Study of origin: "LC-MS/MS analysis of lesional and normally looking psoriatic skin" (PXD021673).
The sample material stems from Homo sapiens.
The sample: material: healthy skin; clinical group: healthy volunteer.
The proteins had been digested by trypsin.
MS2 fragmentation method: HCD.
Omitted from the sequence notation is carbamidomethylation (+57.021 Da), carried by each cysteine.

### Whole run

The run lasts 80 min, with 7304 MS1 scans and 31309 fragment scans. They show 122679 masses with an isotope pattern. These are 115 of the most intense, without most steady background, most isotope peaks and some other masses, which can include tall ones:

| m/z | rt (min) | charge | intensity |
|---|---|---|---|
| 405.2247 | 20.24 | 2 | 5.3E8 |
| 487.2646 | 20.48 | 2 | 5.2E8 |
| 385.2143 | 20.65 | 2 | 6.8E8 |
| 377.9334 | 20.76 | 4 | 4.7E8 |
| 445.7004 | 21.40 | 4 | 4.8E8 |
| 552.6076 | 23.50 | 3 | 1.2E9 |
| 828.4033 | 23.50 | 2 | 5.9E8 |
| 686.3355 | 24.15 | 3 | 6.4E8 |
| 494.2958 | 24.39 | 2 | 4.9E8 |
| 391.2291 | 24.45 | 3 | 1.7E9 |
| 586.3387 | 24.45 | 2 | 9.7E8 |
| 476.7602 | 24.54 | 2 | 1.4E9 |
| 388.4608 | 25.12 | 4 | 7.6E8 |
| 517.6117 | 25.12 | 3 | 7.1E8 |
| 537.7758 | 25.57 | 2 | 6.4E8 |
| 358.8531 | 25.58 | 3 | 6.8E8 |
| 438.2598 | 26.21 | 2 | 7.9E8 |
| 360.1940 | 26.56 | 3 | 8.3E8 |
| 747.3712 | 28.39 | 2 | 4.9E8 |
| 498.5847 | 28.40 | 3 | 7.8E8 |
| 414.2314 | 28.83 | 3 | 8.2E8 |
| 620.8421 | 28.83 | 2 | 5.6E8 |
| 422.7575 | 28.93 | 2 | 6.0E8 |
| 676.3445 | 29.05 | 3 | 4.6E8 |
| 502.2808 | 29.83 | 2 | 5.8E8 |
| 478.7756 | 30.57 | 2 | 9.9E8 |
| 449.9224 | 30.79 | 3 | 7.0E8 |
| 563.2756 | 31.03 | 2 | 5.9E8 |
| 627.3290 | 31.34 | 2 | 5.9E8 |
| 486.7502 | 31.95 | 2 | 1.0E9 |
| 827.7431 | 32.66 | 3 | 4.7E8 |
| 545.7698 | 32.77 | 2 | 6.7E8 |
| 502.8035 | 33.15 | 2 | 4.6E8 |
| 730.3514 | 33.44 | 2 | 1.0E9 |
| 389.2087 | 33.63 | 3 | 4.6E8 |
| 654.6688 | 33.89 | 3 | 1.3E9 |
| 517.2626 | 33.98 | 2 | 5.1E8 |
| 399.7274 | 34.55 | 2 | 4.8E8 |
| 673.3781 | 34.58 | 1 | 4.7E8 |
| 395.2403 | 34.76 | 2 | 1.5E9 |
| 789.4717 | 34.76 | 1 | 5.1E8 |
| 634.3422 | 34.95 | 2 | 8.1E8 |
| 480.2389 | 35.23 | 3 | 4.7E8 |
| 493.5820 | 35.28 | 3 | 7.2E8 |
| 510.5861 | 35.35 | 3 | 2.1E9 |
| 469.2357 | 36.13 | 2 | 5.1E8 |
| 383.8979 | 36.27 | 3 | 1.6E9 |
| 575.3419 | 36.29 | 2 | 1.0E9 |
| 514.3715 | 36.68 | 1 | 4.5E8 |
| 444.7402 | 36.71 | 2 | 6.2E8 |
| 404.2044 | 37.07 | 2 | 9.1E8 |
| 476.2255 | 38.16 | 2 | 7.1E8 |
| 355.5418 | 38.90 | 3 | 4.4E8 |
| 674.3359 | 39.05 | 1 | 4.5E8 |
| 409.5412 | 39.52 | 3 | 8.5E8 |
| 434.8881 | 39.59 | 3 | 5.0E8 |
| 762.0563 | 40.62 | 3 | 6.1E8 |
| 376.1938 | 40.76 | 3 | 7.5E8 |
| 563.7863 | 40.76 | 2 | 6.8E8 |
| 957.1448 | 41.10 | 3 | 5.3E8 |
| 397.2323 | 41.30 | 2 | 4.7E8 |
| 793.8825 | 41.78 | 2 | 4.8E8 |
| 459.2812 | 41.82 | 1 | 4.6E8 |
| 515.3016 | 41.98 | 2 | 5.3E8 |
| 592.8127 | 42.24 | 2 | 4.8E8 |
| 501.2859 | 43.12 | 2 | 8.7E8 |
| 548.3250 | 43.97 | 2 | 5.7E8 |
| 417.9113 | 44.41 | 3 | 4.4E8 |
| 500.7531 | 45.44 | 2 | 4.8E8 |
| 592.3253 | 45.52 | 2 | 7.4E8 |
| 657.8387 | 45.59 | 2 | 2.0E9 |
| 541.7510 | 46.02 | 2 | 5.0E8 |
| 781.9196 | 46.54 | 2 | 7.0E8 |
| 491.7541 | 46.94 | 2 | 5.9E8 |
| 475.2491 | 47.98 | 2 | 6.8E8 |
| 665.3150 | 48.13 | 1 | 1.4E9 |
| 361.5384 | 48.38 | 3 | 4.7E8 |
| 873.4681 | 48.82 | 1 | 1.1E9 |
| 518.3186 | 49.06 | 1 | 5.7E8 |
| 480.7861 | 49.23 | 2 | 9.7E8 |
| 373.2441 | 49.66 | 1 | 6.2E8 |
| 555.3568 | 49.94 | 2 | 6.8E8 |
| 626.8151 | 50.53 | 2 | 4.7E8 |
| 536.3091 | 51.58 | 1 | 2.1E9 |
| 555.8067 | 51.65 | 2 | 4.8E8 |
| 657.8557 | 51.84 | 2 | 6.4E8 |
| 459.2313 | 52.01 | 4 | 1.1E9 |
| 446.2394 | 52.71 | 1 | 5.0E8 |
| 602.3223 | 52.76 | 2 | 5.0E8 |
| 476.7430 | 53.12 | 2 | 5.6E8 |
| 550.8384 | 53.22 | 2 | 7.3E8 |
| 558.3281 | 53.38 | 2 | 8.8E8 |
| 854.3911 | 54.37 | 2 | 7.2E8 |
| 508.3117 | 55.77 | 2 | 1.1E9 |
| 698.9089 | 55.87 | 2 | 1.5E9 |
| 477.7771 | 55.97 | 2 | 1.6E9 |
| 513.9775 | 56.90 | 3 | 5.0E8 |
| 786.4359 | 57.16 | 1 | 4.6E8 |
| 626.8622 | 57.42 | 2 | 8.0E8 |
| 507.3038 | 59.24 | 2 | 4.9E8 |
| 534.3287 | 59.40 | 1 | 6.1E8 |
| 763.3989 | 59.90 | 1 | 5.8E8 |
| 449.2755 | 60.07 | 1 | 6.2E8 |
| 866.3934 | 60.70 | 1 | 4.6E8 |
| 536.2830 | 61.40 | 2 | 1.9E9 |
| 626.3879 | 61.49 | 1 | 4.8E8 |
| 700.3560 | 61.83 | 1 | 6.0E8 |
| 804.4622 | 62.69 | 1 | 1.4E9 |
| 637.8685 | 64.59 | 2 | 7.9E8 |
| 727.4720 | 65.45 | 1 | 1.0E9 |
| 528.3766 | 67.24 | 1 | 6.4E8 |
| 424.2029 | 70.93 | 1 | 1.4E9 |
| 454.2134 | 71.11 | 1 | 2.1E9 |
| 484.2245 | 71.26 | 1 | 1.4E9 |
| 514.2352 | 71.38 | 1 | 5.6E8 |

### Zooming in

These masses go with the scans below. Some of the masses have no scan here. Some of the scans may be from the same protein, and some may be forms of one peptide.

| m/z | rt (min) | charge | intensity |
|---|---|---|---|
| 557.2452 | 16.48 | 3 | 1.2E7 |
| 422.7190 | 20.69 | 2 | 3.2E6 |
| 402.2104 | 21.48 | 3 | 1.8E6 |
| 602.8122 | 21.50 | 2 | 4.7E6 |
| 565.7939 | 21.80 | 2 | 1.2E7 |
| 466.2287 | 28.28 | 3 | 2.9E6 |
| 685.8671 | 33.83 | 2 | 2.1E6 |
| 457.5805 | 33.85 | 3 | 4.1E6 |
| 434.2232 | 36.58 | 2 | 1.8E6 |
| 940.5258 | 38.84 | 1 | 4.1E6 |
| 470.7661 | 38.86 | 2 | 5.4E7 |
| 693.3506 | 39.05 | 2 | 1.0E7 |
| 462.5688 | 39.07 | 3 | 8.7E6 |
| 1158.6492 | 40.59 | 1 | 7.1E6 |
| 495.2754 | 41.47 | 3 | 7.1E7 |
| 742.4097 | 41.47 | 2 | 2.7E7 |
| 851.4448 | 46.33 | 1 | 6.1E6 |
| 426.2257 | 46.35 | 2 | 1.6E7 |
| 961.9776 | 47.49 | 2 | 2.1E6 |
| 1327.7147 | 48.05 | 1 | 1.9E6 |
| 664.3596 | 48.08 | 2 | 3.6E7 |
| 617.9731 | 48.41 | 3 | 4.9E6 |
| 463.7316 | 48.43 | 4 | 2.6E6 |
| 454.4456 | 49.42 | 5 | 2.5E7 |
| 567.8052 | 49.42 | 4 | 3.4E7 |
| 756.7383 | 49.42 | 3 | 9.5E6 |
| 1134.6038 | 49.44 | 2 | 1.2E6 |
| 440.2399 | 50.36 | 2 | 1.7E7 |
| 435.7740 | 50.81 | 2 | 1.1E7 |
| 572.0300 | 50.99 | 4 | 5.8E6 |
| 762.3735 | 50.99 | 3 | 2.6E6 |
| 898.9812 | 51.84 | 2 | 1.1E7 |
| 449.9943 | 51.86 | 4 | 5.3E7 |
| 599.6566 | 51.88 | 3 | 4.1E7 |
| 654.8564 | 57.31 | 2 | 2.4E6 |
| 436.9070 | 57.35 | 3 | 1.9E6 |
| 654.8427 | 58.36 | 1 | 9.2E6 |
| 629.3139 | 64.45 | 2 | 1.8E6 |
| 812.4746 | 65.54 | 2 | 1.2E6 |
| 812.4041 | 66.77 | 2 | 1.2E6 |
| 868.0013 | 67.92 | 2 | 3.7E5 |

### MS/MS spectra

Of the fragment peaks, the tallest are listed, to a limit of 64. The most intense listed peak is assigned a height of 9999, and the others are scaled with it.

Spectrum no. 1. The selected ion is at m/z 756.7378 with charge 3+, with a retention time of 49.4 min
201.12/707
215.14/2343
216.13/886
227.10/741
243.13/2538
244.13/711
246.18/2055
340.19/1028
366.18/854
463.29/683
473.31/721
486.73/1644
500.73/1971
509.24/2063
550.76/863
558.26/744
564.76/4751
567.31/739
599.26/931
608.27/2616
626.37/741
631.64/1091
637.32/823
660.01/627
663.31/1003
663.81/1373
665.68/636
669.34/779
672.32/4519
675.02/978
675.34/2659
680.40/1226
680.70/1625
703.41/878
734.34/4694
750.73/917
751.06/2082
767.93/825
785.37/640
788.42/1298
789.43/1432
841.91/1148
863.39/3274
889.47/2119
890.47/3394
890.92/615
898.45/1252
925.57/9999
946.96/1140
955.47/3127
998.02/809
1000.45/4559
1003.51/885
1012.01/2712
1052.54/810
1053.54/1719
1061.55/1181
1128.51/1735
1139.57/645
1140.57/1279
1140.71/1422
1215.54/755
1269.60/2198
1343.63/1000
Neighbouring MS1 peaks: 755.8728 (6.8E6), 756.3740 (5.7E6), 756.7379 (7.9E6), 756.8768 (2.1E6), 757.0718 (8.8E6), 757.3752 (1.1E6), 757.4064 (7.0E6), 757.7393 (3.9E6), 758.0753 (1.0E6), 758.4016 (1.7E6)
Putative peptide: VESRFDEHQSKPEILNLVK
Match probability: 99%
Protein: Collagen alpha-3(VI) chain (COL6A3, P12111)
What each peak is: 215.14 -> int. EI-CO | 216.13 -> int. SK | 227.10 -> int. PE | 243.13 -> int. EI | 246.18 -> y2 | 340.19 -> int. PEI | 463.29 -> y8++ | 473.31 -> y4 | 500.73 -> b8++ | 564.76 -> b9++ | 567.31 -> int. PEILN | 599.26 -> b10-H2O++ | 608.27 -> b10++ | 626.37 -> y11-NH3++ | 663.81 -> b11-NH3++ | 672.32 -> b11++ | 680.40 -> int. PEILNL | 680.70 -> y17+++ | 703.41 -> y12++ | 734.34 -> b6 | 750.73 -> prec-H2O+++ | 751.06 -> prec-NH3+++ | 767.93 -> y13++ | 785.37 -> b13++ | 841.91 -> b14++ | 863.39 -> b7 | 890.47 -> y15-NH3++ | 898.45 -> b15++ | 925.57 -> y8 | 946.96 -> b16-NH3++ | 955.47 -> b16++ | 1000.45 -> b8 | 1003.51 -> b17-NH3++ | 1012.01 -> b17++ | 1052.54 -> b18-H2O++ | 1061.55 -> b18++ | 1128.51 -> b9 | 1140.71 -> y10 | 1215.54 -> b10 | 1343.63 -> b11

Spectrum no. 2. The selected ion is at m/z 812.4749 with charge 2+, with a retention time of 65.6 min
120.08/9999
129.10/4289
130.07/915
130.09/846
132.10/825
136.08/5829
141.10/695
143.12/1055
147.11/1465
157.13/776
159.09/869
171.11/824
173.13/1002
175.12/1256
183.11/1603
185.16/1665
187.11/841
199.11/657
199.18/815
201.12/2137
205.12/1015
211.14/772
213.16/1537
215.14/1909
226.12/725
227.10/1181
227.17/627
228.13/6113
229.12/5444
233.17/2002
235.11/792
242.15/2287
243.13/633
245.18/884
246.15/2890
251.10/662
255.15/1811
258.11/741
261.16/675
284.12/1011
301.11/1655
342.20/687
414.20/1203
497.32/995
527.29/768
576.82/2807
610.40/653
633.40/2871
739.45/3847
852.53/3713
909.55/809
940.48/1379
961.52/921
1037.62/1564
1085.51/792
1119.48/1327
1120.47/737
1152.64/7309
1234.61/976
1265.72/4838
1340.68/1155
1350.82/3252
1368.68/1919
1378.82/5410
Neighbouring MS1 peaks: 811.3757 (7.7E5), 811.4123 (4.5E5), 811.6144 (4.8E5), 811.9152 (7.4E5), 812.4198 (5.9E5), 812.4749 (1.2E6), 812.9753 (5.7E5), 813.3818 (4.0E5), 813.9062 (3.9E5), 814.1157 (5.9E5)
Putative peptide: VIQRLEIGQDLIQV
Match probability: 99%
Protein: Collagen alpha-3(VI) chain (COL6A3, P12111)
What each peak is: 185.16 -> a2 | 213.16 -> b2 | 228.13 -> y2-H2O | 229.12 -> y2-NH3 | 246.15 -> y2 | 301.11 -> int. GQD | 342.20 -> y3-NH3 | 414.20 -> int. IGQD | 497.32 -> b4 | 576.82 -> b10++ | 610.40 -> b5 | 739.45 -> b6 | 852.53 -> b7 | 909.55 -> b8 | 1037.62 -> b9 | 1152.64 -> b10 | 1265.72 -> b11 | 1350.82 -> a12 | 1378.82 -> b12

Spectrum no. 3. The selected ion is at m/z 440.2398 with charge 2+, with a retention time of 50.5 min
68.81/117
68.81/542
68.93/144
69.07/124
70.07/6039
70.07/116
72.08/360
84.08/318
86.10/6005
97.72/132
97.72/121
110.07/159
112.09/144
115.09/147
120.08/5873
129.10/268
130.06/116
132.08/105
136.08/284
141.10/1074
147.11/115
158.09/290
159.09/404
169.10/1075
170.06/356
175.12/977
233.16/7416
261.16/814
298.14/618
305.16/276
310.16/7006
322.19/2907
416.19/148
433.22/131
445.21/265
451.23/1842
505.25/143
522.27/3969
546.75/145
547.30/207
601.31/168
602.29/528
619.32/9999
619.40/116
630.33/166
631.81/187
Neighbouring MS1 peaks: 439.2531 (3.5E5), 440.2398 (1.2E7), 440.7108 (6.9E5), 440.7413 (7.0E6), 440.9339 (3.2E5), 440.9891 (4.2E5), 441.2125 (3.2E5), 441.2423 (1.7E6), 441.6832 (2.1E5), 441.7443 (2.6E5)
Putative peptide: FIPAEFR
Match probability: 99%
Protein: Collagen alpha-3(VI) chain (COL6A3, P12111)
What each peak is: 70.07 -> P immonium | 86.10 -> L/I immonium | 112.09 -> R-NH3 immonium | 120.08 -> F immonium | 141.10 -> int. PA-CO | 158.09 -> y1-NH3 | 169.10 -> int. PA | 175.12 -> y1 | 233.16 -> a2 | 261.16 -> b2 | 298.14 -> int. PAE | 305.16 -> y2-NH3 | 310.16 -> y5++ | 322.19 -> y2 | 433.22 -> y3-H2O | 445.21 -> int. PAEF | 451.23 -> y3 | 522.27 -> y4 | 601.31 -> y5-H2O | 602.29 -> y5-NH3 | 619.32 -> y5

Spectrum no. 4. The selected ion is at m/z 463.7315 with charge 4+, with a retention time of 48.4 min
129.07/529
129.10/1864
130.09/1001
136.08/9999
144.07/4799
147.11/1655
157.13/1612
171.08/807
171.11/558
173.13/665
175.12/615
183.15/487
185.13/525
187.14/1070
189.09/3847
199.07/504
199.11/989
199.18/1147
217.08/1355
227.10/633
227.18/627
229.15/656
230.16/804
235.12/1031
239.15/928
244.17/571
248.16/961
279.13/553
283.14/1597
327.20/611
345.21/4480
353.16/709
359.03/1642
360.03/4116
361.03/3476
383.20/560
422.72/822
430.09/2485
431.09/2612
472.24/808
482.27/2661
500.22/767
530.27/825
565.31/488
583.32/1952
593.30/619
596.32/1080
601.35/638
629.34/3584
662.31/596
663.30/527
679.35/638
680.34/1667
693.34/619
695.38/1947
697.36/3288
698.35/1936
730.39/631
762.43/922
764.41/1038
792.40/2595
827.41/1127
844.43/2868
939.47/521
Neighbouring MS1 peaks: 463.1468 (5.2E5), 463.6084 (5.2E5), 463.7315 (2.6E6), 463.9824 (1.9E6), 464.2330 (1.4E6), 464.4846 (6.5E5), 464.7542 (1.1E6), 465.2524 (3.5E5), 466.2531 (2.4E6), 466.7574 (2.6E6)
Putative peptide: DTVRPEFYFNTHPTK
Match probability: 99%
Protein: Collagen alpha-3(VI) chain (COL6A3, P12111)
What each peak is: 129.10 -> y1-H2O | 130.09 -> y1-NH3 | 136.08 -> Y immonium | 147.11 -> y1 | 171.11 -> int. PT-CO | 189.09 -> a2 | 199.07 -> b2-H2O | 199.11 -> int. PT | 217.08 -> b2 | 227.10 -> int. PE | 235.12 -> int. HP | 248.16 -> y2 | 327.20 -> y3-H2O | 345.21 -> y3 | 353.16 -> int. NTH | 383.20 -> int. RPE | 422.72 -> y7++ | 482.27 -> y4 | 500.22 -> int. FNTH | 530.27 -> int. RPEF | 565.31 -> y5-H2O | 583.32 -> y5 | 679.35 -> y6-H2O | 680.34 -> b6-H2O | 697.36 -> y6 | 698.35 -> b6 | 827.41 -> b7-H2O | 844.43 -> y7

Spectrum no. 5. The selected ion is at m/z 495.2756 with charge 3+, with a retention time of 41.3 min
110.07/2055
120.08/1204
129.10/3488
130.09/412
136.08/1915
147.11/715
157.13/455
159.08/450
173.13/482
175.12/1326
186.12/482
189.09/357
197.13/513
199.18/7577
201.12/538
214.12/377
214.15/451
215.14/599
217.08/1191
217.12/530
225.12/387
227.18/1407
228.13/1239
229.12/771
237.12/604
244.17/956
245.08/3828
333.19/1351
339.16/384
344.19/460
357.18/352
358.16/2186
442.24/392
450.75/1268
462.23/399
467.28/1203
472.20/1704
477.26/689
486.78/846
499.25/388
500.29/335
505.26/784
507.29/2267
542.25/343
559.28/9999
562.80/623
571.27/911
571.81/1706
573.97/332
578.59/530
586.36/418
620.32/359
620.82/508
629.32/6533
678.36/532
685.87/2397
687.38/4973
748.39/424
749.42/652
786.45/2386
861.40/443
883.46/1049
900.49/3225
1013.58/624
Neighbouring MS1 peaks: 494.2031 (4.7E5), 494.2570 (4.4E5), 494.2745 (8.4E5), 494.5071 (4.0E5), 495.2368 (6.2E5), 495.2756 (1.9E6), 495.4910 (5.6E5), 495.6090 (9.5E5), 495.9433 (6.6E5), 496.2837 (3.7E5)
Putative peptide: IIDELNVKPEGTR
Match probability: 99%
Protein: Collagen alpha-3(VI) chain (COL6A3, P12111)
What each peak is: 159.08 -> int. GT | 175.12 -> y1 | 186.12 -> int. NV-CO | 199.18 -> a2 | 201.12 -> int. ID-CO | 214.12 -> int. NV | 217.08 -> int. DE-CO | 227.18 -> b2 | 228.13 -> int. LN | 229.12 -> int. ID | 245.08 -> int. DE | 333.19 -> y3 | 339.16 -> int. ELN-H2O | 344.19 -> y6++ | 357.18 -> int. ELN | 358.16 -> int. IDE | 442.24 -> y8-NH3++ | 450.75 -> y8++ | 462.23 -> y4 | 472.20 -> int. DELN | 507.29 -> y9++ | 559.28 -> y5 | 562.80 -> y10-H2O++ | 571.81 -> y10++ | 620.32 -> y11-H2O++ | 620.82 -> y11-H2O++ 13C | 629.32 -> y11++ | 685.87 -> y12++ | 687.38 -> y6 | 786.45 -> y7 | 883.46 -> y8-NH3 | 900.49 -> y8 | 1013.58 -> y9

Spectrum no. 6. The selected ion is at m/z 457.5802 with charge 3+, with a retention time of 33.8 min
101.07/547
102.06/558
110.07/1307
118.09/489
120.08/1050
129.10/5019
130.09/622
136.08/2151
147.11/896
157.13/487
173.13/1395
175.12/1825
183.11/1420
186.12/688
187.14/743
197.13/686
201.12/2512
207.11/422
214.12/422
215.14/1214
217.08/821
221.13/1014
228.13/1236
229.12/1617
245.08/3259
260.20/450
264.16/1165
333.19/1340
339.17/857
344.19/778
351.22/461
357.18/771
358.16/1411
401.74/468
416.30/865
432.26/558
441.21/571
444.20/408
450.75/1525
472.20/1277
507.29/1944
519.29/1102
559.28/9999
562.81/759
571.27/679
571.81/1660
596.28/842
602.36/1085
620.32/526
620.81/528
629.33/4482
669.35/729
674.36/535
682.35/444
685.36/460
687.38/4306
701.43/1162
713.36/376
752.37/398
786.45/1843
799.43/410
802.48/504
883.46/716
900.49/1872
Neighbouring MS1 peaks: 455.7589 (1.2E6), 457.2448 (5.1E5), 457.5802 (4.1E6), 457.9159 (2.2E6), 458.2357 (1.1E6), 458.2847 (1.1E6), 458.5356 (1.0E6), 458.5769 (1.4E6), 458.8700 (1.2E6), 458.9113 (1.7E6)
Against scan 5, the neutral mass is about 113.09 Da lighter. Shared peaks include that scan's y6, y6++, y7, y8, y8++, y9++, y10++ and y11++.
Putative peptide: IDELNVKPEGTR
Match probability: 99%
Protein: Collagen alpha-3(VI) chain (COL6A3, P12111)
What each peak is: 102.06 -> E immonium | 175.12 -> y1 | 186.12 -> int. NV-CO | 201.12 -> a2 | 214.12 -> int. NV | 217.08 -> int. DE-CO | 228.13 -> int. LN | 229.12 -> b2 | 245.08 -> int. DE | 333.19 -> y3 | 339.17 -> int. ELN-H2O | 344.19 -> y6++ | 357.18 -> int. ELN | 358.16 -> b3 | 450.75 -> y8++ | 472.20 -> int. DELN | 507.29 -> y9++ | 559.28 -> y5 | 562.81 -> y10-H2O++ | 571.81 -> y10++ | 620.32 -> y11-H2O++ | 620.81 -> y11-NH3++ | 629.33 -> y11++ | 687.38 -> y6 | 786.45 -> y7 | 883.46 -> y8-NH3 | 900.49 -> y8

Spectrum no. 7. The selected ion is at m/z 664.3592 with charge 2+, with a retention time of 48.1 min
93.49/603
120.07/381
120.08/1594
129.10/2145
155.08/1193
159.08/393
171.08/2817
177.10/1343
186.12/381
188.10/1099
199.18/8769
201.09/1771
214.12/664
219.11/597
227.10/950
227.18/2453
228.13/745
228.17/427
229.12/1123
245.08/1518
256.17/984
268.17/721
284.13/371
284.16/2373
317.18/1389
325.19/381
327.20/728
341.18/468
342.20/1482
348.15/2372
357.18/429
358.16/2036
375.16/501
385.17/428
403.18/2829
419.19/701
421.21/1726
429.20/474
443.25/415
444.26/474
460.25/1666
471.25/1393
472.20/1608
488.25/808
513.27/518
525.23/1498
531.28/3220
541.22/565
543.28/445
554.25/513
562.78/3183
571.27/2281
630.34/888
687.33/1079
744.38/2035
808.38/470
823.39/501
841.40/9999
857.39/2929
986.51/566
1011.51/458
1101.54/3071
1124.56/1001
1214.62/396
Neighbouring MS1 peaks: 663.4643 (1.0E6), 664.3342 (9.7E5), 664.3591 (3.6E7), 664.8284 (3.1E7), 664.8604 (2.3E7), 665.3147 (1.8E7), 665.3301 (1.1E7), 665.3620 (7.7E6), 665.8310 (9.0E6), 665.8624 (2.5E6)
Relative to scan 5, the neutral mass is about 156.10 Da lighter. The peaks in common include that scan's b2. Moved by the same mass: scan 5's y5 to 403.18 (y4 here), y6 to 531.28 (y5 here), y7 to 630.34 (y6 here).
Putative peptide: IIDELNVKPEGT
Match probability: 99%
Protein: Collagen alpha-3(VI) chain (COL6A3, P12111)
What each peak is: 120.07 -> y1 | 159.08 -> y2-H2O | 199.18 -> a2 | 227.18 -> b2 | 284.13 -> int. PEG | 327.20 -> int. LNV | 342.20 -> b3 | 357.18 -> int. ELN | 358.16 -> int. IDE | 385.17 -> y4-H2O | 403.18 -> y4 | 443.25 -> a4 | 471.25 -> b4 | 472.20 -> int. DELN | 513.27 -> y5-H2O | 531.28 -> y5 | 630.34 -> y6 | 986.51 -> y9 | 1101.54 -> y10 | 1214.62 -> y11

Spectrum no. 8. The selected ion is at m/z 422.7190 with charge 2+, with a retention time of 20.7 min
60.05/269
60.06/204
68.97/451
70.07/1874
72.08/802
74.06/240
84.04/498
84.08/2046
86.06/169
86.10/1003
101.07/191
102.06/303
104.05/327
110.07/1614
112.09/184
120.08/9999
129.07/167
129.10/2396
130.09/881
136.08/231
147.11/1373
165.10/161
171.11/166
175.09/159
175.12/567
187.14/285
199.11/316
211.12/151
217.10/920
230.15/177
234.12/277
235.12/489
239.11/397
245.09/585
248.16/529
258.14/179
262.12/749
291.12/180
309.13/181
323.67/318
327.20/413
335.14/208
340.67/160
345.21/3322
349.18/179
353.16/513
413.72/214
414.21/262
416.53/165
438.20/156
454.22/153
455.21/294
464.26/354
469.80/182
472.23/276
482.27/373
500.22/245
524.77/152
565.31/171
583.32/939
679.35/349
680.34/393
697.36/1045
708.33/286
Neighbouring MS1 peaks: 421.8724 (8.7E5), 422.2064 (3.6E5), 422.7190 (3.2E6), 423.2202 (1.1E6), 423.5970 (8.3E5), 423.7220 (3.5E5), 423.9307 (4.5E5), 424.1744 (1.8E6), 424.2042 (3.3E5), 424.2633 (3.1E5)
Against scan 4, the neutral mass is about 1007.47 Da lighter. The peaks in common include scan 4's y1, y2, y3, y4, y5 and y6.
Putative peptide: FNTHPTK
Match probability: 99%
Protein: Collagen alpha-3(VI) chain (COL6A3, P12111)
What each peak is: 70.07 -> P immonium | 74.06 -> T immonium | 84.08 -> K-NH3 immonium | 110.07 -> H immonium | 120.08 -> F immonium | 129.10 -> y1-H2O | 130.09 -> y1-NH3 | 147.11 -> y1 | 171.11 -> int. PT-CO | 199.11 -> int. PT | 211.12 -> int. TH-CO | 230.15 -> y2-H2O | 234.12 -> a2 | 235.12 -> int. HP | 239.11 -> int. TH | 245.09 -> b2-NH3 | 248.16 -> y2 | 262.12 -> b2 | 327.20 -> y3-H2O | 335.14 -> int. NTH-H2O | 340.67 -> y6-NH3++ | 345.21 -> y3 | 349.18 -> y6++ | 353.16 -> int. NTH | 413.72 -> prec-H2O++ | 414.21 -> prec-NH3++ | 464.26 -> y4-H2O | 472.23 -> a4 | 482.27 -> y4 | 500.22 -> b4 | 565.31 -> y5-H2O | 583.32 -> y5 | 679.35 -> y6-H2O | 680.34 -> y6-NH3 | 697.36 -> y6

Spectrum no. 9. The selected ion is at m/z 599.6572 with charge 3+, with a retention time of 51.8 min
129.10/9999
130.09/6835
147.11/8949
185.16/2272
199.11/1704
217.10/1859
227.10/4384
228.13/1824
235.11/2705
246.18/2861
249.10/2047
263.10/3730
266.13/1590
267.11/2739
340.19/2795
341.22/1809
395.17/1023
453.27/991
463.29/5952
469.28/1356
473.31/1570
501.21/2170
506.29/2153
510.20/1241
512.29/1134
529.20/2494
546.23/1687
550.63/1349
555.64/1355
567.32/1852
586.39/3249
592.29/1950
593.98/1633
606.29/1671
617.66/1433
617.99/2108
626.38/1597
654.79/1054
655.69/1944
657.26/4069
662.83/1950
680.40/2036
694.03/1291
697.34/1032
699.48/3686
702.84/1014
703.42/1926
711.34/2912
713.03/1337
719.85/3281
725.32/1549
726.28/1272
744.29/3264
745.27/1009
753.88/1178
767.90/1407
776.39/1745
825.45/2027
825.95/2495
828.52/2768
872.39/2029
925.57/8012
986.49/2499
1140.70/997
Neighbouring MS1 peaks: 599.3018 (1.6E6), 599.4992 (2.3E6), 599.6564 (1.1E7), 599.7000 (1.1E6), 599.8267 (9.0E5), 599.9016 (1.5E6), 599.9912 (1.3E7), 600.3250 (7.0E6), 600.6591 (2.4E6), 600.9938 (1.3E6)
Compared with scan 1, this peptide measures about 471.24 Da lighter. Shared peaks include scan 1's y2, y4, y8, y8++ and y10. Shifted by that mass: scan 1's b6 to 263.10 (b2 here), b8 to 529.20 (b4 here), b9 to 657.26 (b5 here), b10 to 744.29 (b6 here), b11 to 872.39 (b7 here).
Putative peptide: FDEHQSKPEILNLVK
Match probability: 99%
Protein: Collagen alpha-3(VI) chain (COL6A3, P12111)
What each peak is: 129.10 -> y1-H2O | 130.09 -> y1-NH3 | 147.11 -> y1 | 199.11 -> int. PE-CO | 227.10 -> int. PE | 228.13 -> int. LN | 235.11 -> a2 | 246.18 -> y2 | 249.10 -> int. EH-H2O | 263.10 -> b2 | 266.13 -> int. HQ | 267.11 -> int. EH | 340.19 -> int. PEI | 341.22 -> int. ILN | 395.17 -> int. EHQ | 453.27 -> int. PEIL | 463.29 -> y8++ | 469.28 -> y12+++ | 473.31 -> y4 | 501.21 -> a4 | 510.20 -> int. DEHQ | 512.29 -> y13+++ | 529.20 -> b4 | 550.63 -> y14+++ | 567.32 -> int. PEILN | 586.39 -> y5 | 593.98 -> prec-NH3+++ | 606.29 -> b10++ | 626.38 -> y11-NH3++ | 657.26 -> b5 | 662.83 -> b11++ | 680.40 -> int. PEILNL | 699.48 -> y6 | 711.34 -> b12-NH3++ | 719.85 -> b12++ | 726.28 -> b6-H2O | 744.29 -> b6 | 776.39 -> b13++ | 825.45 -> y14++ | 825.95 -> y14++ 13C | 828.52 -> y7 | 872.39 -> b7 | 925.57 -> y8 | 1140.70 -> y10

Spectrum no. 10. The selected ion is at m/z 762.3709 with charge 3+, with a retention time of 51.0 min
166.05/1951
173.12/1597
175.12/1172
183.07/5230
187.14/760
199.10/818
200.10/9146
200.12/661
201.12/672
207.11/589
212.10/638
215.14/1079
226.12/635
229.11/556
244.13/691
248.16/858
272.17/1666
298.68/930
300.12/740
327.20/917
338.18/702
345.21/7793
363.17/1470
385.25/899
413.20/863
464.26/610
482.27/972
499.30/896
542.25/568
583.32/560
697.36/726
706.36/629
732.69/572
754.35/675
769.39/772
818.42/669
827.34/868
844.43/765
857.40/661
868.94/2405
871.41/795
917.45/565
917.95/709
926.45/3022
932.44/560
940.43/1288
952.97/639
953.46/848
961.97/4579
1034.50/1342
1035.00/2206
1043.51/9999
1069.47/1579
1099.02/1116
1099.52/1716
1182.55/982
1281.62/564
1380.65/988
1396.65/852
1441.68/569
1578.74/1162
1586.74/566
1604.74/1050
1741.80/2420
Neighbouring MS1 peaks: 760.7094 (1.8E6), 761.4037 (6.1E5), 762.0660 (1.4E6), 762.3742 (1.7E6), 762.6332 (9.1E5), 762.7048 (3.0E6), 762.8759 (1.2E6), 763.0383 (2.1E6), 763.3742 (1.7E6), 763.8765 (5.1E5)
Relative to scan 4, this peptide measures about 433.19 Da heavier. The peaks in common include scan 4's y2, y3, y4, y5, y6 and y7.
Putative peptide: AQYADTVRPEFYFNTHPTK
Match probability: 99%
Protein: Collagen alpha-3(VI) chain (COL6A3, P12111)
What each peak is: 248.16 -> y2 | 327.20 -> y3-H2O | 345.21 -> y3 | 363.17 -> b3 | 464.26 -> y4-H2O | 482.27 -> y4 | 583.32 -> y5 | 697.36 -> y6 | 818.42 -> y13++ | 844.43 -> y7 | 868.94 -> y14++ | 917.45 -> y15-H2O++ | 917.95 -> y15-NH3++ | 926.45 -> y15++ | 952.97 -> y16-H2O++ | 953.46 -> y16-NH3++ | 961.97 -> y16++ | 1034.50 -> y17-H2O++ | 1035.00 -> y17-NH3++ | 1043.51 -> y17++ | 1099.02 -> y18-NH3++ | 1099.52 -> y18-NH3++ 13C | 1380.65 -> y11 | 1441.68 -> b12

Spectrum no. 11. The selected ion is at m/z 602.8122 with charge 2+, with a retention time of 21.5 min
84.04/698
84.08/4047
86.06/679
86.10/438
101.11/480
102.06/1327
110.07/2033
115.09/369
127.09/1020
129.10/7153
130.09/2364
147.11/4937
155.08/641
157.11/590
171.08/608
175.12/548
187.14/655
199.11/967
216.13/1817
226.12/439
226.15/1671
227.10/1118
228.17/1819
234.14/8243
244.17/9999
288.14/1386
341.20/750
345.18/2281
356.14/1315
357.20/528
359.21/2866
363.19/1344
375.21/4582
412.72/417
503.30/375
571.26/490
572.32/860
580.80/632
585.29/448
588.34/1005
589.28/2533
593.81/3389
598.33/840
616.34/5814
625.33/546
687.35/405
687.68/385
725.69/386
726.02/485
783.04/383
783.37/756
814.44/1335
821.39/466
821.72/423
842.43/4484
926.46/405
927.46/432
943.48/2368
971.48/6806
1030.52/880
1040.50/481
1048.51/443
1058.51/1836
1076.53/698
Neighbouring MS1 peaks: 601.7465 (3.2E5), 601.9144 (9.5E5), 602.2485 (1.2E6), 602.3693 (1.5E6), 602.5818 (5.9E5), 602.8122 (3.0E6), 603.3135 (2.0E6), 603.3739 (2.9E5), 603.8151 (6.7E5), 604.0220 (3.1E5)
Putative peptide: RTLSGTPEESK
Match probability: 99%
Protein: a variant or close relative of Collagen alpha-3(VI) chain (COL6A3, P12111)
What each peak is: 84.04 -> E-H2O immonium | 84.08 -> K-NH3 immonium | 86.10 -> L/I immonium | 101.11 -> K immonium | 102.06 -> E immonium | 129.10 -> y1-H2O | 130.09 -> y1-NH3 | 147.11 -> y1 | 199.11 -> int. TP | 216.13 -> y2-H2O | 227.10 -> int. PE | 234.14 -> y2 | 345.18 -> y3-H2O | 356.14 -> int. PEE | 357.20 -> b7++ | 363.19 -> y3 | 412.72 -> b8-H2O++ | 588.34 -> a6 | 589.28 -> y5 | 593.81 -> prec-H2O++ | 598.33 -> b6-H2O | 616.34 -> b6 | 814.44 -> a8 | 842.43 -> b8 | 943.48 -> a9 | 971.48 -> b9 | 1030.52 -> a10 | 1040.50 -> b10-H2O | 1048.51 -> y10 | 1058.51 -> b10

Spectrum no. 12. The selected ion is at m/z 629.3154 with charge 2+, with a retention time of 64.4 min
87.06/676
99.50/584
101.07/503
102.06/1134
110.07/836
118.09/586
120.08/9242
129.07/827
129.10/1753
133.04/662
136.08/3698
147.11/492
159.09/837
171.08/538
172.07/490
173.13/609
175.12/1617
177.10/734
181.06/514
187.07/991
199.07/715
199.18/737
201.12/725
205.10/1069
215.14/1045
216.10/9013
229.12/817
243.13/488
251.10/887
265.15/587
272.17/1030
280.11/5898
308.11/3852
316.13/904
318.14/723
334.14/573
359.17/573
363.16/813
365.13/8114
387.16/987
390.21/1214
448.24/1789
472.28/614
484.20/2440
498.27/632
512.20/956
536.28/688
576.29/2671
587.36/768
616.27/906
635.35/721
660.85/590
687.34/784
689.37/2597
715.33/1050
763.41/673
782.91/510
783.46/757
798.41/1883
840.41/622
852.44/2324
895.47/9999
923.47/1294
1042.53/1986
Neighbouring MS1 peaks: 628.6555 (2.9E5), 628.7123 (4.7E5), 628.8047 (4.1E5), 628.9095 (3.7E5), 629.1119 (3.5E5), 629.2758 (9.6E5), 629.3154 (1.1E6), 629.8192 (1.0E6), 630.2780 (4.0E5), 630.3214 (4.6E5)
Putative peptide: TNFPYVRDFV
Match probability: 99%
Protein: Collagen alpha-3(VI) chain (COL6A3, P12111)
What each peak is: 87.06 -> N immonium | 118.09 -> y1 | 120.08 -> F immonium | 136.08 -> Y immonium | 199.07 -> b2-NH3 | 216.10 -> b2 | 265.15 -> y2 | 359.17 -> int. NFP | 363.16 -> b3 | 448.24 -> y7++ | 536.28 -> y4 | 635.35 -> y5 | 798.41 -> y6 | 895.47 -> y7 | 1042.53 -> y8

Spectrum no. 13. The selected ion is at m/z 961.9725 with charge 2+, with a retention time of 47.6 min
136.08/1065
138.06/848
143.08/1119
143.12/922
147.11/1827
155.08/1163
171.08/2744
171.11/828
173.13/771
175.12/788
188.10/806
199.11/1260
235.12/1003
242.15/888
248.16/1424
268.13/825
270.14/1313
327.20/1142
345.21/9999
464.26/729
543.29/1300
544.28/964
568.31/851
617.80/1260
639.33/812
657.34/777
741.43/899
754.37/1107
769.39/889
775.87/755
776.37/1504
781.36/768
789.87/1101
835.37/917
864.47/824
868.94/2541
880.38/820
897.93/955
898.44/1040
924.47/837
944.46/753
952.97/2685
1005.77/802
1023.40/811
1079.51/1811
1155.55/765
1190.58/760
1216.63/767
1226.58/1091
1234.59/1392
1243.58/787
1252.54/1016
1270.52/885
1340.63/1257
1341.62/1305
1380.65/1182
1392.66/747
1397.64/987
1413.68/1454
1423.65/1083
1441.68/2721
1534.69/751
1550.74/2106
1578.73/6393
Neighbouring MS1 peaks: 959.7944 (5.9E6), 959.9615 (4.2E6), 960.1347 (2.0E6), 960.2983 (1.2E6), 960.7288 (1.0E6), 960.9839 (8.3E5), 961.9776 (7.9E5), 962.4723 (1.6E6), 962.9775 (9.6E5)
Relative to scan 4, this peptide measures about 71.03 Da heavier. Shared peaks include that scan's y1, y2 and y3. Shifted by that mass: scan 4's b6 to 769.39 (b7 here).
Putative peptide: ADTVRPEFYFNTHPTK
Match probability: 99%
Protein: Collagen alpha-3(VI) chain (COL6A3, P12111)
What each peak is: 136.08 -> Y immonium | 147.11 -> y1 | 171.11 -> int. PT-CO | 199.11 -> int. PT | 235.12 -> int. HP | 248.16 -> y2 | 327.20 -> y3-H2O | 345.21 -> y3 | 464.26 -> y4-H2O | 543.29 -> b5 | 769.39 -> b7 | 781.36 -> b13-NH3++ | 789.87 -> b13++ | 868.94 -> y14++ | 898.44 -> b8-H2O | 952.97 -> prec-H2O++ | 1079.51 -> b9 | 1226.58 -> b10 | 1340.63 -> b11 | 1380.65 -> y11 | 1413.68 -> a12 | 1423.65 -> b12-H2O | 1441.68 -> b12 | 1550.74 -> a13 | 1578.73 -> b13

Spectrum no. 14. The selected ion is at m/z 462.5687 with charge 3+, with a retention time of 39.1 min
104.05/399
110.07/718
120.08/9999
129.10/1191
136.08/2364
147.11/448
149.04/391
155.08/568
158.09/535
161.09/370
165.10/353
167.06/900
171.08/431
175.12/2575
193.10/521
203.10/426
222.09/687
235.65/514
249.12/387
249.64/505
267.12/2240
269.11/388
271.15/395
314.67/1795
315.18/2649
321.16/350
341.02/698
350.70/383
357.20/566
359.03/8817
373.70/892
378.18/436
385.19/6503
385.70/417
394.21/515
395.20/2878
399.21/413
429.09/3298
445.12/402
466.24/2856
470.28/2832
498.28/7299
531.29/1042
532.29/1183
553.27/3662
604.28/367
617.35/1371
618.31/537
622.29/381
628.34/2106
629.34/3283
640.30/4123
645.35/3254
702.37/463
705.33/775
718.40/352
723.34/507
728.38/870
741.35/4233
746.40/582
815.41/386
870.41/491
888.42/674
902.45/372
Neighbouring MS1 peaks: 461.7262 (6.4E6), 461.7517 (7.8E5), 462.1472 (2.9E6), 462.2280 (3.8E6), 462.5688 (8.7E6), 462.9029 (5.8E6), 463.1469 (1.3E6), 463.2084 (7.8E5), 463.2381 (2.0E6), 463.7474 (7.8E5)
Putative peptide: RNNLFTSSAGYR
Match probability: 99%
Protein: Collagen alpha-3(VI) chain (COL6A3, P12111)
What each peak is: 120.08 -> F immonium | 136.08 -> Y immonium | 158.09 -> y1-NH3 | 175.12 -> y1 | 249.12 -> int. FT | 249.64 -> b4++ | 271.15 -> b2 | 321.16 -> y2-NH3 | 357.20 -> a3 | 373.70 -> b6++ | 378.18 -> y3-NH3 | 385.19 -> b3 | 395.20 -> y3 | 466.24 -> y4 | 470.28 -> a4 | 498.28 -> b4 | 553.27 -> y5 | 617.35 -> a5 | 622.29 -> y6-H2O | 640.30 -> y6 | 645.35 -> b5 | 718.40 -> a6 | 723.34 -> y7-H2O | 728.38 -> b6-H2O | 741.35 -> y7 | 746.40 -> b6 | 815.41 -> b7-H2O | 870.41 -> y8-H2O | 888.42 -> y8 | 902.45 -> b8-H2O

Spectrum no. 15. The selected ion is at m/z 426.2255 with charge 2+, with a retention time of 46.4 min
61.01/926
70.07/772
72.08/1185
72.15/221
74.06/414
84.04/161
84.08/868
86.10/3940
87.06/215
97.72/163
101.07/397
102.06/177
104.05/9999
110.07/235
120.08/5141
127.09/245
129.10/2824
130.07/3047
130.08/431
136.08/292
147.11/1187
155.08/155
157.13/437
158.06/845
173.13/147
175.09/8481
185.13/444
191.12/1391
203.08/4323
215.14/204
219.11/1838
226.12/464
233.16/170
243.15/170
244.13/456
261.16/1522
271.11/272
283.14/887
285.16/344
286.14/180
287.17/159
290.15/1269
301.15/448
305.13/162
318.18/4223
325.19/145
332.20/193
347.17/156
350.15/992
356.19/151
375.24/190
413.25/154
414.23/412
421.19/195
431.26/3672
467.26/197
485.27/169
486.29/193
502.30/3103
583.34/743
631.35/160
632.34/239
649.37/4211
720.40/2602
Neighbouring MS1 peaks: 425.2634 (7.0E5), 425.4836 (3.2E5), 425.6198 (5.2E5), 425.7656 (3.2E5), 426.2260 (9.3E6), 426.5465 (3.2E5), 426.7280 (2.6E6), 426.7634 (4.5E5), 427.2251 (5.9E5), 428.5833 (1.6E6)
Putative peptide: MAFAIGNK
Match probability: 99%
Protein: Collagen alpha-3(VI) chain (COL6A3, P12111)
What each peak is: 84.08 -> K-NH3 immonium | 86.10 -> L/I immonium | 87.06 -> N immonium | 104.05 -> M immonium | 120.08 -> F immonium | 129.10 -> y1-H2O | 130.08 -> y1-NH3 | 147.11 -> y1 | 157.13 -> int. AI-CO | 175.09 -> a2 | 185.13 -> int. AI | 191.12 -> int. AF-CO | 203.08 -> b2 | 219.11 -> int. AF | 243.15 -> y2-H2O | 244.13 -> y2-NH3 | 261.16 -> y2 | 285.16 -> int. IGN | 290.15 -> int. AFA | 301.15 -> y3-NH3 | 318.18 -> y3 | 325.19 -> y6++ | 332.20 -> int. FAI | 350.15 -> b3 | 356.19 -> int. AIGN | 413.25 -> y4-H2O | 414.23 -> y4-NH3 | 421.19 -> b4 | 431.26 -> y4 | 485.27 -> y5-NH3 | 502.30 -> y5 | 632.34 -> y6-NH3 | 649.37 -> y6 | 720.40 -> y7

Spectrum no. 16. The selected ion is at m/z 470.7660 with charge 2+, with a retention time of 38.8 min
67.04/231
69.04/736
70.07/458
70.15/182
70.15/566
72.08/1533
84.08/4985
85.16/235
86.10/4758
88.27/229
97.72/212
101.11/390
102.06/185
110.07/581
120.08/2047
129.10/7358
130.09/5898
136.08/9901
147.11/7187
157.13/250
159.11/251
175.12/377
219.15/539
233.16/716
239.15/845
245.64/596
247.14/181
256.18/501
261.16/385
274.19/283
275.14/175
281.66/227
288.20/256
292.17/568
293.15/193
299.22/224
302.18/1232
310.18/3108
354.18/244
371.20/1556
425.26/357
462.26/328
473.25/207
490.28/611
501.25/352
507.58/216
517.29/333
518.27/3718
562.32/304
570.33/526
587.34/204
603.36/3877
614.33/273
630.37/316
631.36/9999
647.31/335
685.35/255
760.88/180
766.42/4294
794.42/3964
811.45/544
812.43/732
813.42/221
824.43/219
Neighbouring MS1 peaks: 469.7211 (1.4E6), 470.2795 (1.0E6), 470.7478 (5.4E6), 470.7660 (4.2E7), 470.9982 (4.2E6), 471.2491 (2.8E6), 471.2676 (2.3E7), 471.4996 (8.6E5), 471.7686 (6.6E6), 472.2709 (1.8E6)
Putative peptide: VRDFLYK
Match probability: 98%
Protein: Collagen alpha-3(VI) chain (COL6A3, P12111)
What each peak is: 72.08 -> V immonium | 84.08 -> K-NH3 immonium | 86.10 -> L/I immonium | 101.11 -> K immonium | 120.08 -> F immonium | 129.10 -> y1-H2O | 130.09 -> y1-NH3 | 136.08 -> Y immonium | 147.11 -> y1 | 233.16 -> int. FL-CO | 239.15 -> b2-NH3 | 256.18 -> b2 | 261.16 -> int. FL | 292.17 -> y2-H2O | 293.15 -> y2-NH3 | 310.18 -> y2 | 354.18 -> b3-NH3 | 371.20 -> b3 | 462.26 -> prec-NH3++ | 490.28 -> a4 | 501.25 -> b4-NH3 | 518.27 -> b4 | 570.33 -> y4 | 603.36 -> a5 | 614.33 -> b5-NH3 | 631.36 -> b5 | 685.35 -> y5 | 766.42 -> a6 | 794.42 -> b6 | 824.43 -> y6-NH3

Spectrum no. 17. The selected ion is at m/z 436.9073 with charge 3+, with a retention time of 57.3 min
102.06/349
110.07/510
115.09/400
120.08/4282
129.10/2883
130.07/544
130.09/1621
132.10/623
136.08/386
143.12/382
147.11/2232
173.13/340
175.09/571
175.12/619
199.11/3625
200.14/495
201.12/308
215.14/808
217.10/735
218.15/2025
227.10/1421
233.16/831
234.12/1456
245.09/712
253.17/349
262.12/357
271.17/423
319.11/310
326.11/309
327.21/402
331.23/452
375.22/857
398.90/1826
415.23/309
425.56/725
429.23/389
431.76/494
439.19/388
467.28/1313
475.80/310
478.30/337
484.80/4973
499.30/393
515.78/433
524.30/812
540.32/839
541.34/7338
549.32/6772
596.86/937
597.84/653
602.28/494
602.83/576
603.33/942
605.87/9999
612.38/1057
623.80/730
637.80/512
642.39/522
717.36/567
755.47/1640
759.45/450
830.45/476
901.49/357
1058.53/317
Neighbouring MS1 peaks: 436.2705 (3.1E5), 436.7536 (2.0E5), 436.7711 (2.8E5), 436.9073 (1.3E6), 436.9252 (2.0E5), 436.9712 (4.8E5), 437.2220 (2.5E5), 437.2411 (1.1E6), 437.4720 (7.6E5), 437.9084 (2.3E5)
Putative peptide: NFNAIRDFIAK
Match probability: 99%
Protein: Collagen alpha-3(VI) chain (COL6A3, P12111)
What each peak is: 120.08 -> F immonium | 129.10 -> y1-H2O | 130.09 -> y1-NH3 | 147.11 -> y1 | 200.14 -> y2-H2O | 201.12 -> y2-NH3 | 218.15 -> y2 | 234.12 -> a2 | 245.09 -> b2-NH3 | 262.12 -> b2 | 331.23 -> y3 | 375.22 -> y6++ | 431.76 -> y7++ | 467.28 -> y8++ | 478.30 -> y4 | 515.78 -> y9-NH3++ | 524.30 -> y9++

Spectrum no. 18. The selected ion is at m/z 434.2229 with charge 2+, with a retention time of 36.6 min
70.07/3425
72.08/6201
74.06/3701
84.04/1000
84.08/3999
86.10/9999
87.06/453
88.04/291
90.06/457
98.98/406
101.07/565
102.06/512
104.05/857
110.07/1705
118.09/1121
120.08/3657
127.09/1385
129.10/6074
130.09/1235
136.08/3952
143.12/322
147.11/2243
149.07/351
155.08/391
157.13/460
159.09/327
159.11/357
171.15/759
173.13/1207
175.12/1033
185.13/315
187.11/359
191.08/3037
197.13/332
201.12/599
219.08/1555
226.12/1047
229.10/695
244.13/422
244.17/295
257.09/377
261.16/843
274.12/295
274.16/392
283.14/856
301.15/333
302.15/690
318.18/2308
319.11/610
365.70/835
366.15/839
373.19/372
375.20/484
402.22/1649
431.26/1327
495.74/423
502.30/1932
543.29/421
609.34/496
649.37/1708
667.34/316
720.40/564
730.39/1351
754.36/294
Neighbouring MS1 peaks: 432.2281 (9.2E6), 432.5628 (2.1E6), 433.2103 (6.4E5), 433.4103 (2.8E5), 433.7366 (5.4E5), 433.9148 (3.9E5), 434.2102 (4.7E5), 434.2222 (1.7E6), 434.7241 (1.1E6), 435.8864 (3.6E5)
Relative to scan 15, this peptide measures about 15.99 Da heavier. The peaks in common include scan 15's y1, y2, y3, y4, y5, y6 and y7. Moved by the same mass: that scan's b2 to 219.08, b3 to 366.15.
Putative peptide: M[Oxidation]AFAIGNK
Match probability: 99%
Protein: Collagen alpha-3(VI) chain (COL6A3, P12111)
What each peak is: 84.08 -> K-NH3 immonium | 86.10 -> L/I immonium | 87.06 -> N immonium | 104.05 -> M immonium | 120.08 -> F immonium | 129.10 -> y1-H2O | 130.09 -> y1-NH3 | 147.11 -> y1 | 155.08 -> b2-CH4SO | 191.08 -> a2 | 219.08 -> b2 | 244.13 -> y2-NH3 | 261.16 -> y2 | 301.15 -> y3-NH3 | 302.15 -> b3-CH4SO | 318.18 -> y3 | 366.15 -> b3 | 373.19 -> b4-CH4SO | 402.22 -> prec-CH4SO++ | 431.26 -> y4 | 502.30 -> y5 | 543.29 -> b6-CH4SO | 649.37 -> y6 | 720.40 -> y7

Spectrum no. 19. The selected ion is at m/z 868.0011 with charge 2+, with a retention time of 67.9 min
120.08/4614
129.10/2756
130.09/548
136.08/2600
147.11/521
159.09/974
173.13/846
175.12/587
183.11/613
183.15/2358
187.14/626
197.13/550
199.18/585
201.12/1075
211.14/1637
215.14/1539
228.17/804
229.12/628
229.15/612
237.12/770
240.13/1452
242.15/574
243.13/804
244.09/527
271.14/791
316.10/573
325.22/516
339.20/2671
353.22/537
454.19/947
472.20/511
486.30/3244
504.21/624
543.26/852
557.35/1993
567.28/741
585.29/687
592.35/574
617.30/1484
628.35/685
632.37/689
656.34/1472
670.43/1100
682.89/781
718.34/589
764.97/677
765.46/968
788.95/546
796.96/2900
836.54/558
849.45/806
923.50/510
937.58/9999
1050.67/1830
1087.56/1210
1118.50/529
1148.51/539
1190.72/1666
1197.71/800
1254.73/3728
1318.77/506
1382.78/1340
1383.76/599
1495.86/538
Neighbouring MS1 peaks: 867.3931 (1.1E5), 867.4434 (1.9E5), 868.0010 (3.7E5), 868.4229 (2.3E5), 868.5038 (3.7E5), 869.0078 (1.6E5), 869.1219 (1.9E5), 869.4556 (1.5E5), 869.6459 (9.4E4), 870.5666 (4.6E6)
Putative peptide: AAPLQGM[Oxidation]LPGLLAPLRT
Match probability: 99%
Protein: Collagen alpha-3(VI) chain (COL6A3, P12111)
What each peak is: 240.13 -> b3 | 325.22 -> a4 | 339.20 -> int. PLQ | 353.22 -> b4 | 486.30 -> y4 | 543.26 -> int. PLQGM[Oxidation] | 557.35 -> y5 | 656.34 -> int. PLQGM[Oxidation]L | 670.43 -> y6 | 682.89 -> y13-H2O++ | 764.97 -> y15-CH4SO++ | 796.96 -> y15++ | 937.58 -> y9 | 1050.67 -> y10 | 1190.72 -> y12-CH4SO | 1197.71 -> y11 | 1254.73 -> y12 | 1382.78 -> y13 | 1495.86 -> y14

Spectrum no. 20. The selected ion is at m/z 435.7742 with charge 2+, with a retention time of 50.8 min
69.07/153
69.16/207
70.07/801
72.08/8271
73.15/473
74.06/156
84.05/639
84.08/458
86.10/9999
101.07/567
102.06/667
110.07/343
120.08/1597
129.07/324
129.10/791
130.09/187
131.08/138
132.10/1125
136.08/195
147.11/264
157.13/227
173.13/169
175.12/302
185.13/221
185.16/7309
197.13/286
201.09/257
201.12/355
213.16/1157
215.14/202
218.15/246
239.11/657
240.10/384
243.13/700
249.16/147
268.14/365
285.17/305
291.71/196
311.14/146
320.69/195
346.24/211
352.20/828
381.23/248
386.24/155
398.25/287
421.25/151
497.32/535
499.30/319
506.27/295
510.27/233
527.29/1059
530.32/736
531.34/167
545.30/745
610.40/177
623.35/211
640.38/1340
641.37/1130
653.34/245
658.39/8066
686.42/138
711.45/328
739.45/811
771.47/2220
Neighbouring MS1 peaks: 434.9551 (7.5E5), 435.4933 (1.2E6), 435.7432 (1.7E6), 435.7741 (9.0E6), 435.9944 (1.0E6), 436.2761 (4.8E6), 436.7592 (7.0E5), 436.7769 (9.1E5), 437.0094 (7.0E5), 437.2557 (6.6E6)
Compared with scan 2, the neutral mass is about 753.40 Da lighter. Recurring here: scan 2's b2, b4, b5 and b6.
Putative peptide: VIQRLEI
Match probability: 99%
Protein: Collagen alpha-3(VI) chain (COL6A3, P12111)
What each peak is: 72.08 -> V immonium | 84.05 -> E-H2O immonium | 86.10 -> L/I immonium | 101.07 -> Q immonium | 102.06 -> E immonium | 132.10 -> y1 | 185.16 -> a2 | 213.16 -> b2 | 243.13 -> y2-H2O | 249.16 -> b4++ | 285.17 -> int. QR | 320.69 -> y5-H2O++ | 386.24 -> y6++ | 398.25 -> int. IQR | 497.32 -> b4 | 527.29 -> int. QRLE | 610.40 -> b5 | 640.38 -> y5-H2O | 641.37 -> y5-NH3 | 658.39 -> y5 | 711.45 -> a6 | 739.45 -> b6 | 771.47 -> y6

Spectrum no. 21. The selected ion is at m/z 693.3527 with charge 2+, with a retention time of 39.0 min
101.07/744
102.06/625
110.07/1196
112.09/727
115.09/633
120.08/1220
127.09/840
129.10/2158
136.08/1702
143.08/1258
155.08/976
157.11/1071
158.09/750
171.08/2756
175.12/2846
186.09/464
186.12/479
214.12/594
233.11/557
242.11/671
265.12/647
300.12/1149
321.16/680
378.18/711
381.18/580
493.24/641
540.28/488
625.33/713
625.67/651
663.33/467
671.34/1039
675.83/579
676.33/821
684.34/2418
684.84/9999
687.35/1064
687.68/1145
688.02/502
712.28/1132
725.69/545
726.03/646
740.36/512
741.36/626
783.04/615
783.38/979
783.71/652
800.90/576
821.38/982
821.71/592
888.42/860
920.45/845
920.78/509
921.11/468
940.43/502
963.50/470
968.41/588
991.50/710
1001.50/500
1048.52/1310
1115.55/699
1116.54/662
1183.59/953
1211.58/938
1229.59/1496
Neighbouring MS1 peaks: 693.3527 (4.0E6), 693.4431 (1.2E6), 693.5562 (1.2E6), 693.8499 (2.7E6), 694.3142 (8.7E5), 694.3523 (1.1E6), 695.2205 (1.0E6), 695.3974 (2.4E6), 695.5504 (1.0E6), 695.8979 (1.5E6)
Same neutral mass as scan 14, at another charge and at about the same time. The peaks in common include scan 14's y1, y7 and y8.
Putative peptide: RNNLFTSSAGYR
Match probability: 99%
Protein: Collagen alpha-3(VI) chain (COL6A3, P12111)
What each peak is: 112.09 -> R-NH3 immonium | 120.08 -> F immonium | 136.08 -> Y immonium | 157.11 -> y1-H2O | 158.09 -> y1-NH3 | 175.12 -> y1 | 321.16 -> y2-NH3 | 378.18 -> y3-NH3 | 684.34 -> prec-H2O++ | 684.84 -> prec-NH3++ | 741.36 -> y7 | 888.42 -> y8 | 920.45 -> b8 | 963.50 -> a9 | 991.50 -> b9 | 1001.50 -> y9 | 1048.52 -> b10 | 1115.55 -> y10 | 1183.59 -> a11 | 1211.58 -> b11 | 1229.59 -> y11

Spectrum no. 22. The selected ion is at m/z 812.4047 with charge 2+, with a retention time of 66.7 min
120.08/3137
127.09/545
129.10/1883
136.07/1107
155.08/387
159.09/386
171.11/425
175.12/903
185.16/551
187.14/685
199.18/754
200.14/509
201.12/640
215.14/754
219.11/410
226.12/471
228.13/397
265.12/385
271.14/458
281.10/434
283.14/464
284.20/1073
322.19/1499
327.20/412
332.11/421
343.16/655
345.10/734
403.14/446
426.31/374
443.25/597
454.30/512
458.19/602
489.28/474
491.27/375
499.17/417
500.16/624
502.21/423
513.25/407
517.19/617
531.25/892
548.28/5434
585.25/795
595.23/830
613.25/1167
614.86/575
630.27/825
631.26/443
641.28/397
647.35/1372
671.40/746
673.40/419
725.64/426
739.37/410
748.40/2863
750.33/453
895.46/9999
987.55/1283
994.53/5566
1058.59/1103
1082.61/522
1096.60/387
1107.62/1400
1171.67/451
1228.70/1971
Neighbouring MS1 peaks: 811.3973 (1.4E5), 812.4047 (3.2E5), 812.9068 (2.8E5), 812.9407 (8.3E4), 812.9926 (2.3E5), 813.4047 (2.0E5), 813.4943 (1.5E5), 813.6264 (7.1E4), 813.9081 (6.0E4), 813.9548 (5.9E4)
Putative peptide: ATDDNLVFTVPEFR
Match probability: 99%
Protein: Collagen alpha-3(VI) chain (COL6A3, P12111)
What each peak is: 120.08 -> F immonium | 155.08 -> b2-H2O | 175.12 -> y1 | 200.14 -> int. NL-CO | 201.12 -> int. TV | 228.13 -> int. NL | 322.19 -> y2 | 327.20 -> int. NLV | 332.11 -> int. TDD | 343.16 -> int. DNL | 345.10 -> int. DDN | 403.14 -> b4 | 458.19 -> int. DDNL | 499.17 -> b5-H2O | 500.16 -> b5-NH3 | 517.19 -> b5 | 531.25 -> y4-NH3 | 548.28 -> y4 | 613.25 -> b6-NH3 | 630.27 -> b6 | 647.35 -> y5 | 748.40 -> y6 | 895.46 -> y7 | 994.53 -> y8 | 1107.62 -> y9

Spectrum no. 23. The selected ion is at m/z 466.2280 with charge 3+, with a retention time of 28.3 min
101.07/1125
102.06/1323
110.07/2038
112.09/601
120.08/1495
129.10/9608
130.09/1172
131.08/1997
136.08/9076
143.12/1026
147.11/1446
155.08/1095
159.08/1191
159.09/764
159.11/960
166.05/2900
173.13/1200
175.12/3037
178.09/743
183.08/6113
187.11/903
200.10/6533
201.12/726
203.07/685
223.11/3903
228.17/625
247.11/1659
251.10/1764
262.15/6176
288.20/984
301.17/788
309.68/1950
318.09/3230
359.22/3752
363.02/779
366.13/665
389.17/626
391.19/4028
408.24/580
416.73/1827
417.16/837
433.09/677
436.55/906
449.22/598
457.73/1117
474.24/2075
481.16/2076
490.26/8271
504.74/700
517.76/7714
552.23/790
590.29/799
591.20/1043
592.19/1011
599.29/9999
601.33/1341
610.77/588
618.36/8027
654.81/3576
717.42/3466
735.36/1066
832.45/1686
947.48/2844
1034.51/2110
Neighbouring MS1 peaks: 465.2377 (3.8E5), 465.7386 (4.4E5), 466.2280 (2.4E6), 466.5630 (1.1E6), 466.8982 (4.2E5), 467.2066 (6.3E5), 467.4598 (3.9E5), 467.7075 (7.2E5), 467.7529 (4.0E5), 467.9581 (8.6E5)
Putative peptide: AQYSDDVKVESR
Match probability: 99%
Protein: Collagen alpha-3(VI) chain (COL6A3, P12111)
What each peak is: 101.07 -> Q immonium | 102.06 -> E immonium | 112.09 -> R-NH3 immonium | 136.08 -> Y immonium | 175.12 -> y1 | 183.08 -> b2-NH3 | 200.10 -> b2 | 203.07 -> int. SD | 223.11 -> int. YS-CO | 228.17 -> int. VK | 251.10 -> int. YS | 262.15 -> y2 | 301.17 -> y5-NH3++ | 309.68 -> y5++ | 318.09 -> int. SDD | 359.22 -> y6++ | 366.13 -> int. YSD | 391.19 -> y3 | 416.73 -> y7++ | 417.16 -> int. SDDV | 474.24 -> y8++ | 481.16 -> int. YSDD | 490.26 -> y4 | 517.76 -> y9++ | 590.29 -> y10-H2O++ | 599.29 -> y10++ | 601.33 -> y5-NH3 | 618.36 -> y5 | 654.81 -> y11-NH3++ | 717.42 -> y6 | 832.45 -> y7 | 947.48 -> y8 | 1034.51 -> y9

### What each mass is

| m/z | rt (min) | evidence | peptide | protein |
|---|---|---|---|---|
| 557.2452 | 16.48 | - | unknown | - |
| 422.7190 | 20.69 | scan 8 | FNTHPTK | COL6A3 |
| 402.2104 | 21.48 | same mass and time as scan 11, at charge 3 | RTLSGTPEESK | a variant or close relative of COL6A3 |
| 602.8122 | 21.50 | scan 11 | RTLSGTPEESK | a variant or close relative of COL6A3 |
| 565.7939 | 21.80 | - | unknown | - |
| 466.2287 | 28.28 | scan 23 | AQYSDDVKVESR | COL6A3 |
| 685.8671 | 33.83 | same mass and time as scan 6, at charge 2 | IDELNVKPEGTR | COL6A3 |
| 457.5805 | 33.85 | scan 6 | IDELNVKPEGTR | COL6A3 |
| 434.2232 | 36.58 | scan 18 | M[Oxidation]AFAIGNK | COL6A3 |
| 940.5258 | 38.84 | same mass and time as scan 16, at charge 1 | VRDFLYK | COL6A3 |
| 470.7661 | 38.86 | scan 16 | VRDFLYK | COL6A3 |
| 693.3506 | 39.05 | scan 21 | RNNLFTSSAGYR | COL6A3 |
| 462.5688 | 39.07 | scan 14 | RNNLFTSSAGYR | COL6A3 |
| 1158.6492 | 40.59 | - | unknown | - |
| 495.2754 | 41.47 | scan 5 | IIDELNVKPEGTR | COL6A3 |
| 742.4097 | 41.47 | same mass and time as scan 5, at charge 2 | IIDELNVKPEGTR | COL6A3 |
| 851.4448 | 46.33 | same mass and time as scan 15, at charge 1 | MAFAIGNK | COL6A3 |
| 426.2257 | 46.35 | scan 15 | MAFAIGNK | COL6A3 |
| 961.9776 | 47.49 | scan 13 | ADTVRPEFYFNTHPTK | COL6A3 |
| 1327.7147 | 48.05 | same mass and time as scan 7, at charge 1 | IIDELNVKPEGT | COL6A3 |
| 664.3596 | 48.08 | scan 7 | IIDELNVKPEGT | COL6A3 |
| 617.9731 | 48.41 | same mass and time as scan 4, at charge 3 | DTVRPEFYFNTHPTK | COL6A3 |
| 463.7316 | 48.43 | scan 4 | DTVRPEFYFNTHPTK | COL6A3 |
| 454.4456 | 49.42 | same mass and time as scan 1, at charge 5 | VESRFDEHQSKPEILNLVK | COL6A3 |
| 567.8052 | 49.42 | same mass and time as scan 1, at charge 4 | VESRFDEHQSKPEILNLVK | COL6A3 |
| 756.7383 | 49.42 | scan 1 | VESRFDEHQSKPEILNLVK | COL6A3 |
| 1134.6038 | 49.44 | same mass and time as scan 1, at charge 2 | VESRFDEHQSKPEILNLVK | COL6A3 |
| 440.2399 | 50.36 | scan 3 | FIPAEFR | COL6A3 |
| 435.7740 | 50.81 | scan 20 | VIQRLEI | COL6A3 |
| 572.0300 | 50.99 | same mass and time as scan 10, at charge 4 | AQYADTVRPEFYFNTHPTK | COL6A3 |
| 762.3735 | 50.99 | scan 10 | AQYADTVRPEFYFNTHPTK | COL6A3 |
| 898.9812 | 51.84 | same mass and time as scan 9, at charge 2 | FDEHQSKPEILNLVK | COL6A3 |
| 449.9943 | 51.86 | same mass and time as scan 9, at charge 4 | FDEHQSKPEILNLVK | COL6A3 |
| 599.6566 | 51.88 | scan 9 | FDEHQSKPEILNLVK | COL6A3 |
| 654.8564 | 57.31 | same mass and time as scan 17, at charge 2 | NFNAIRDFIAK | COL6A3 |
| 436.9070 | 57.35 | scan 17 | NFNAIRDFIAK | COL6A3 |
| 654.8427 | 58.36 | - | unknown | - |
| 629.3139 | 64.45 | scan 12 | TNFPYVRDFV | COL6A3 |
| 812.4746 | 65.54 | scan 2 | VIQRLEIGQDLIQV | COL6A3 |
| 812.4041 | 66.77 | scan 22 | ATDDNLVFTVPEFR | COL6A3 |
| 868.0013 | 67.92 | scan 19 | AAPLQGM[Oxidation]LPGLLAPLRT | COL6A3 |

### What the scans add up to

- Scans 1, 2, 3, 4, 5, 6, 7, 8, 9, 10, 11, 12, 13, 14, 15, 16, 17, 18, 19, 20, 21, 22 and 23: 21 peptides of Collagen alpha-3(VI) chain (COL6A3, P12111) or of its close relatives.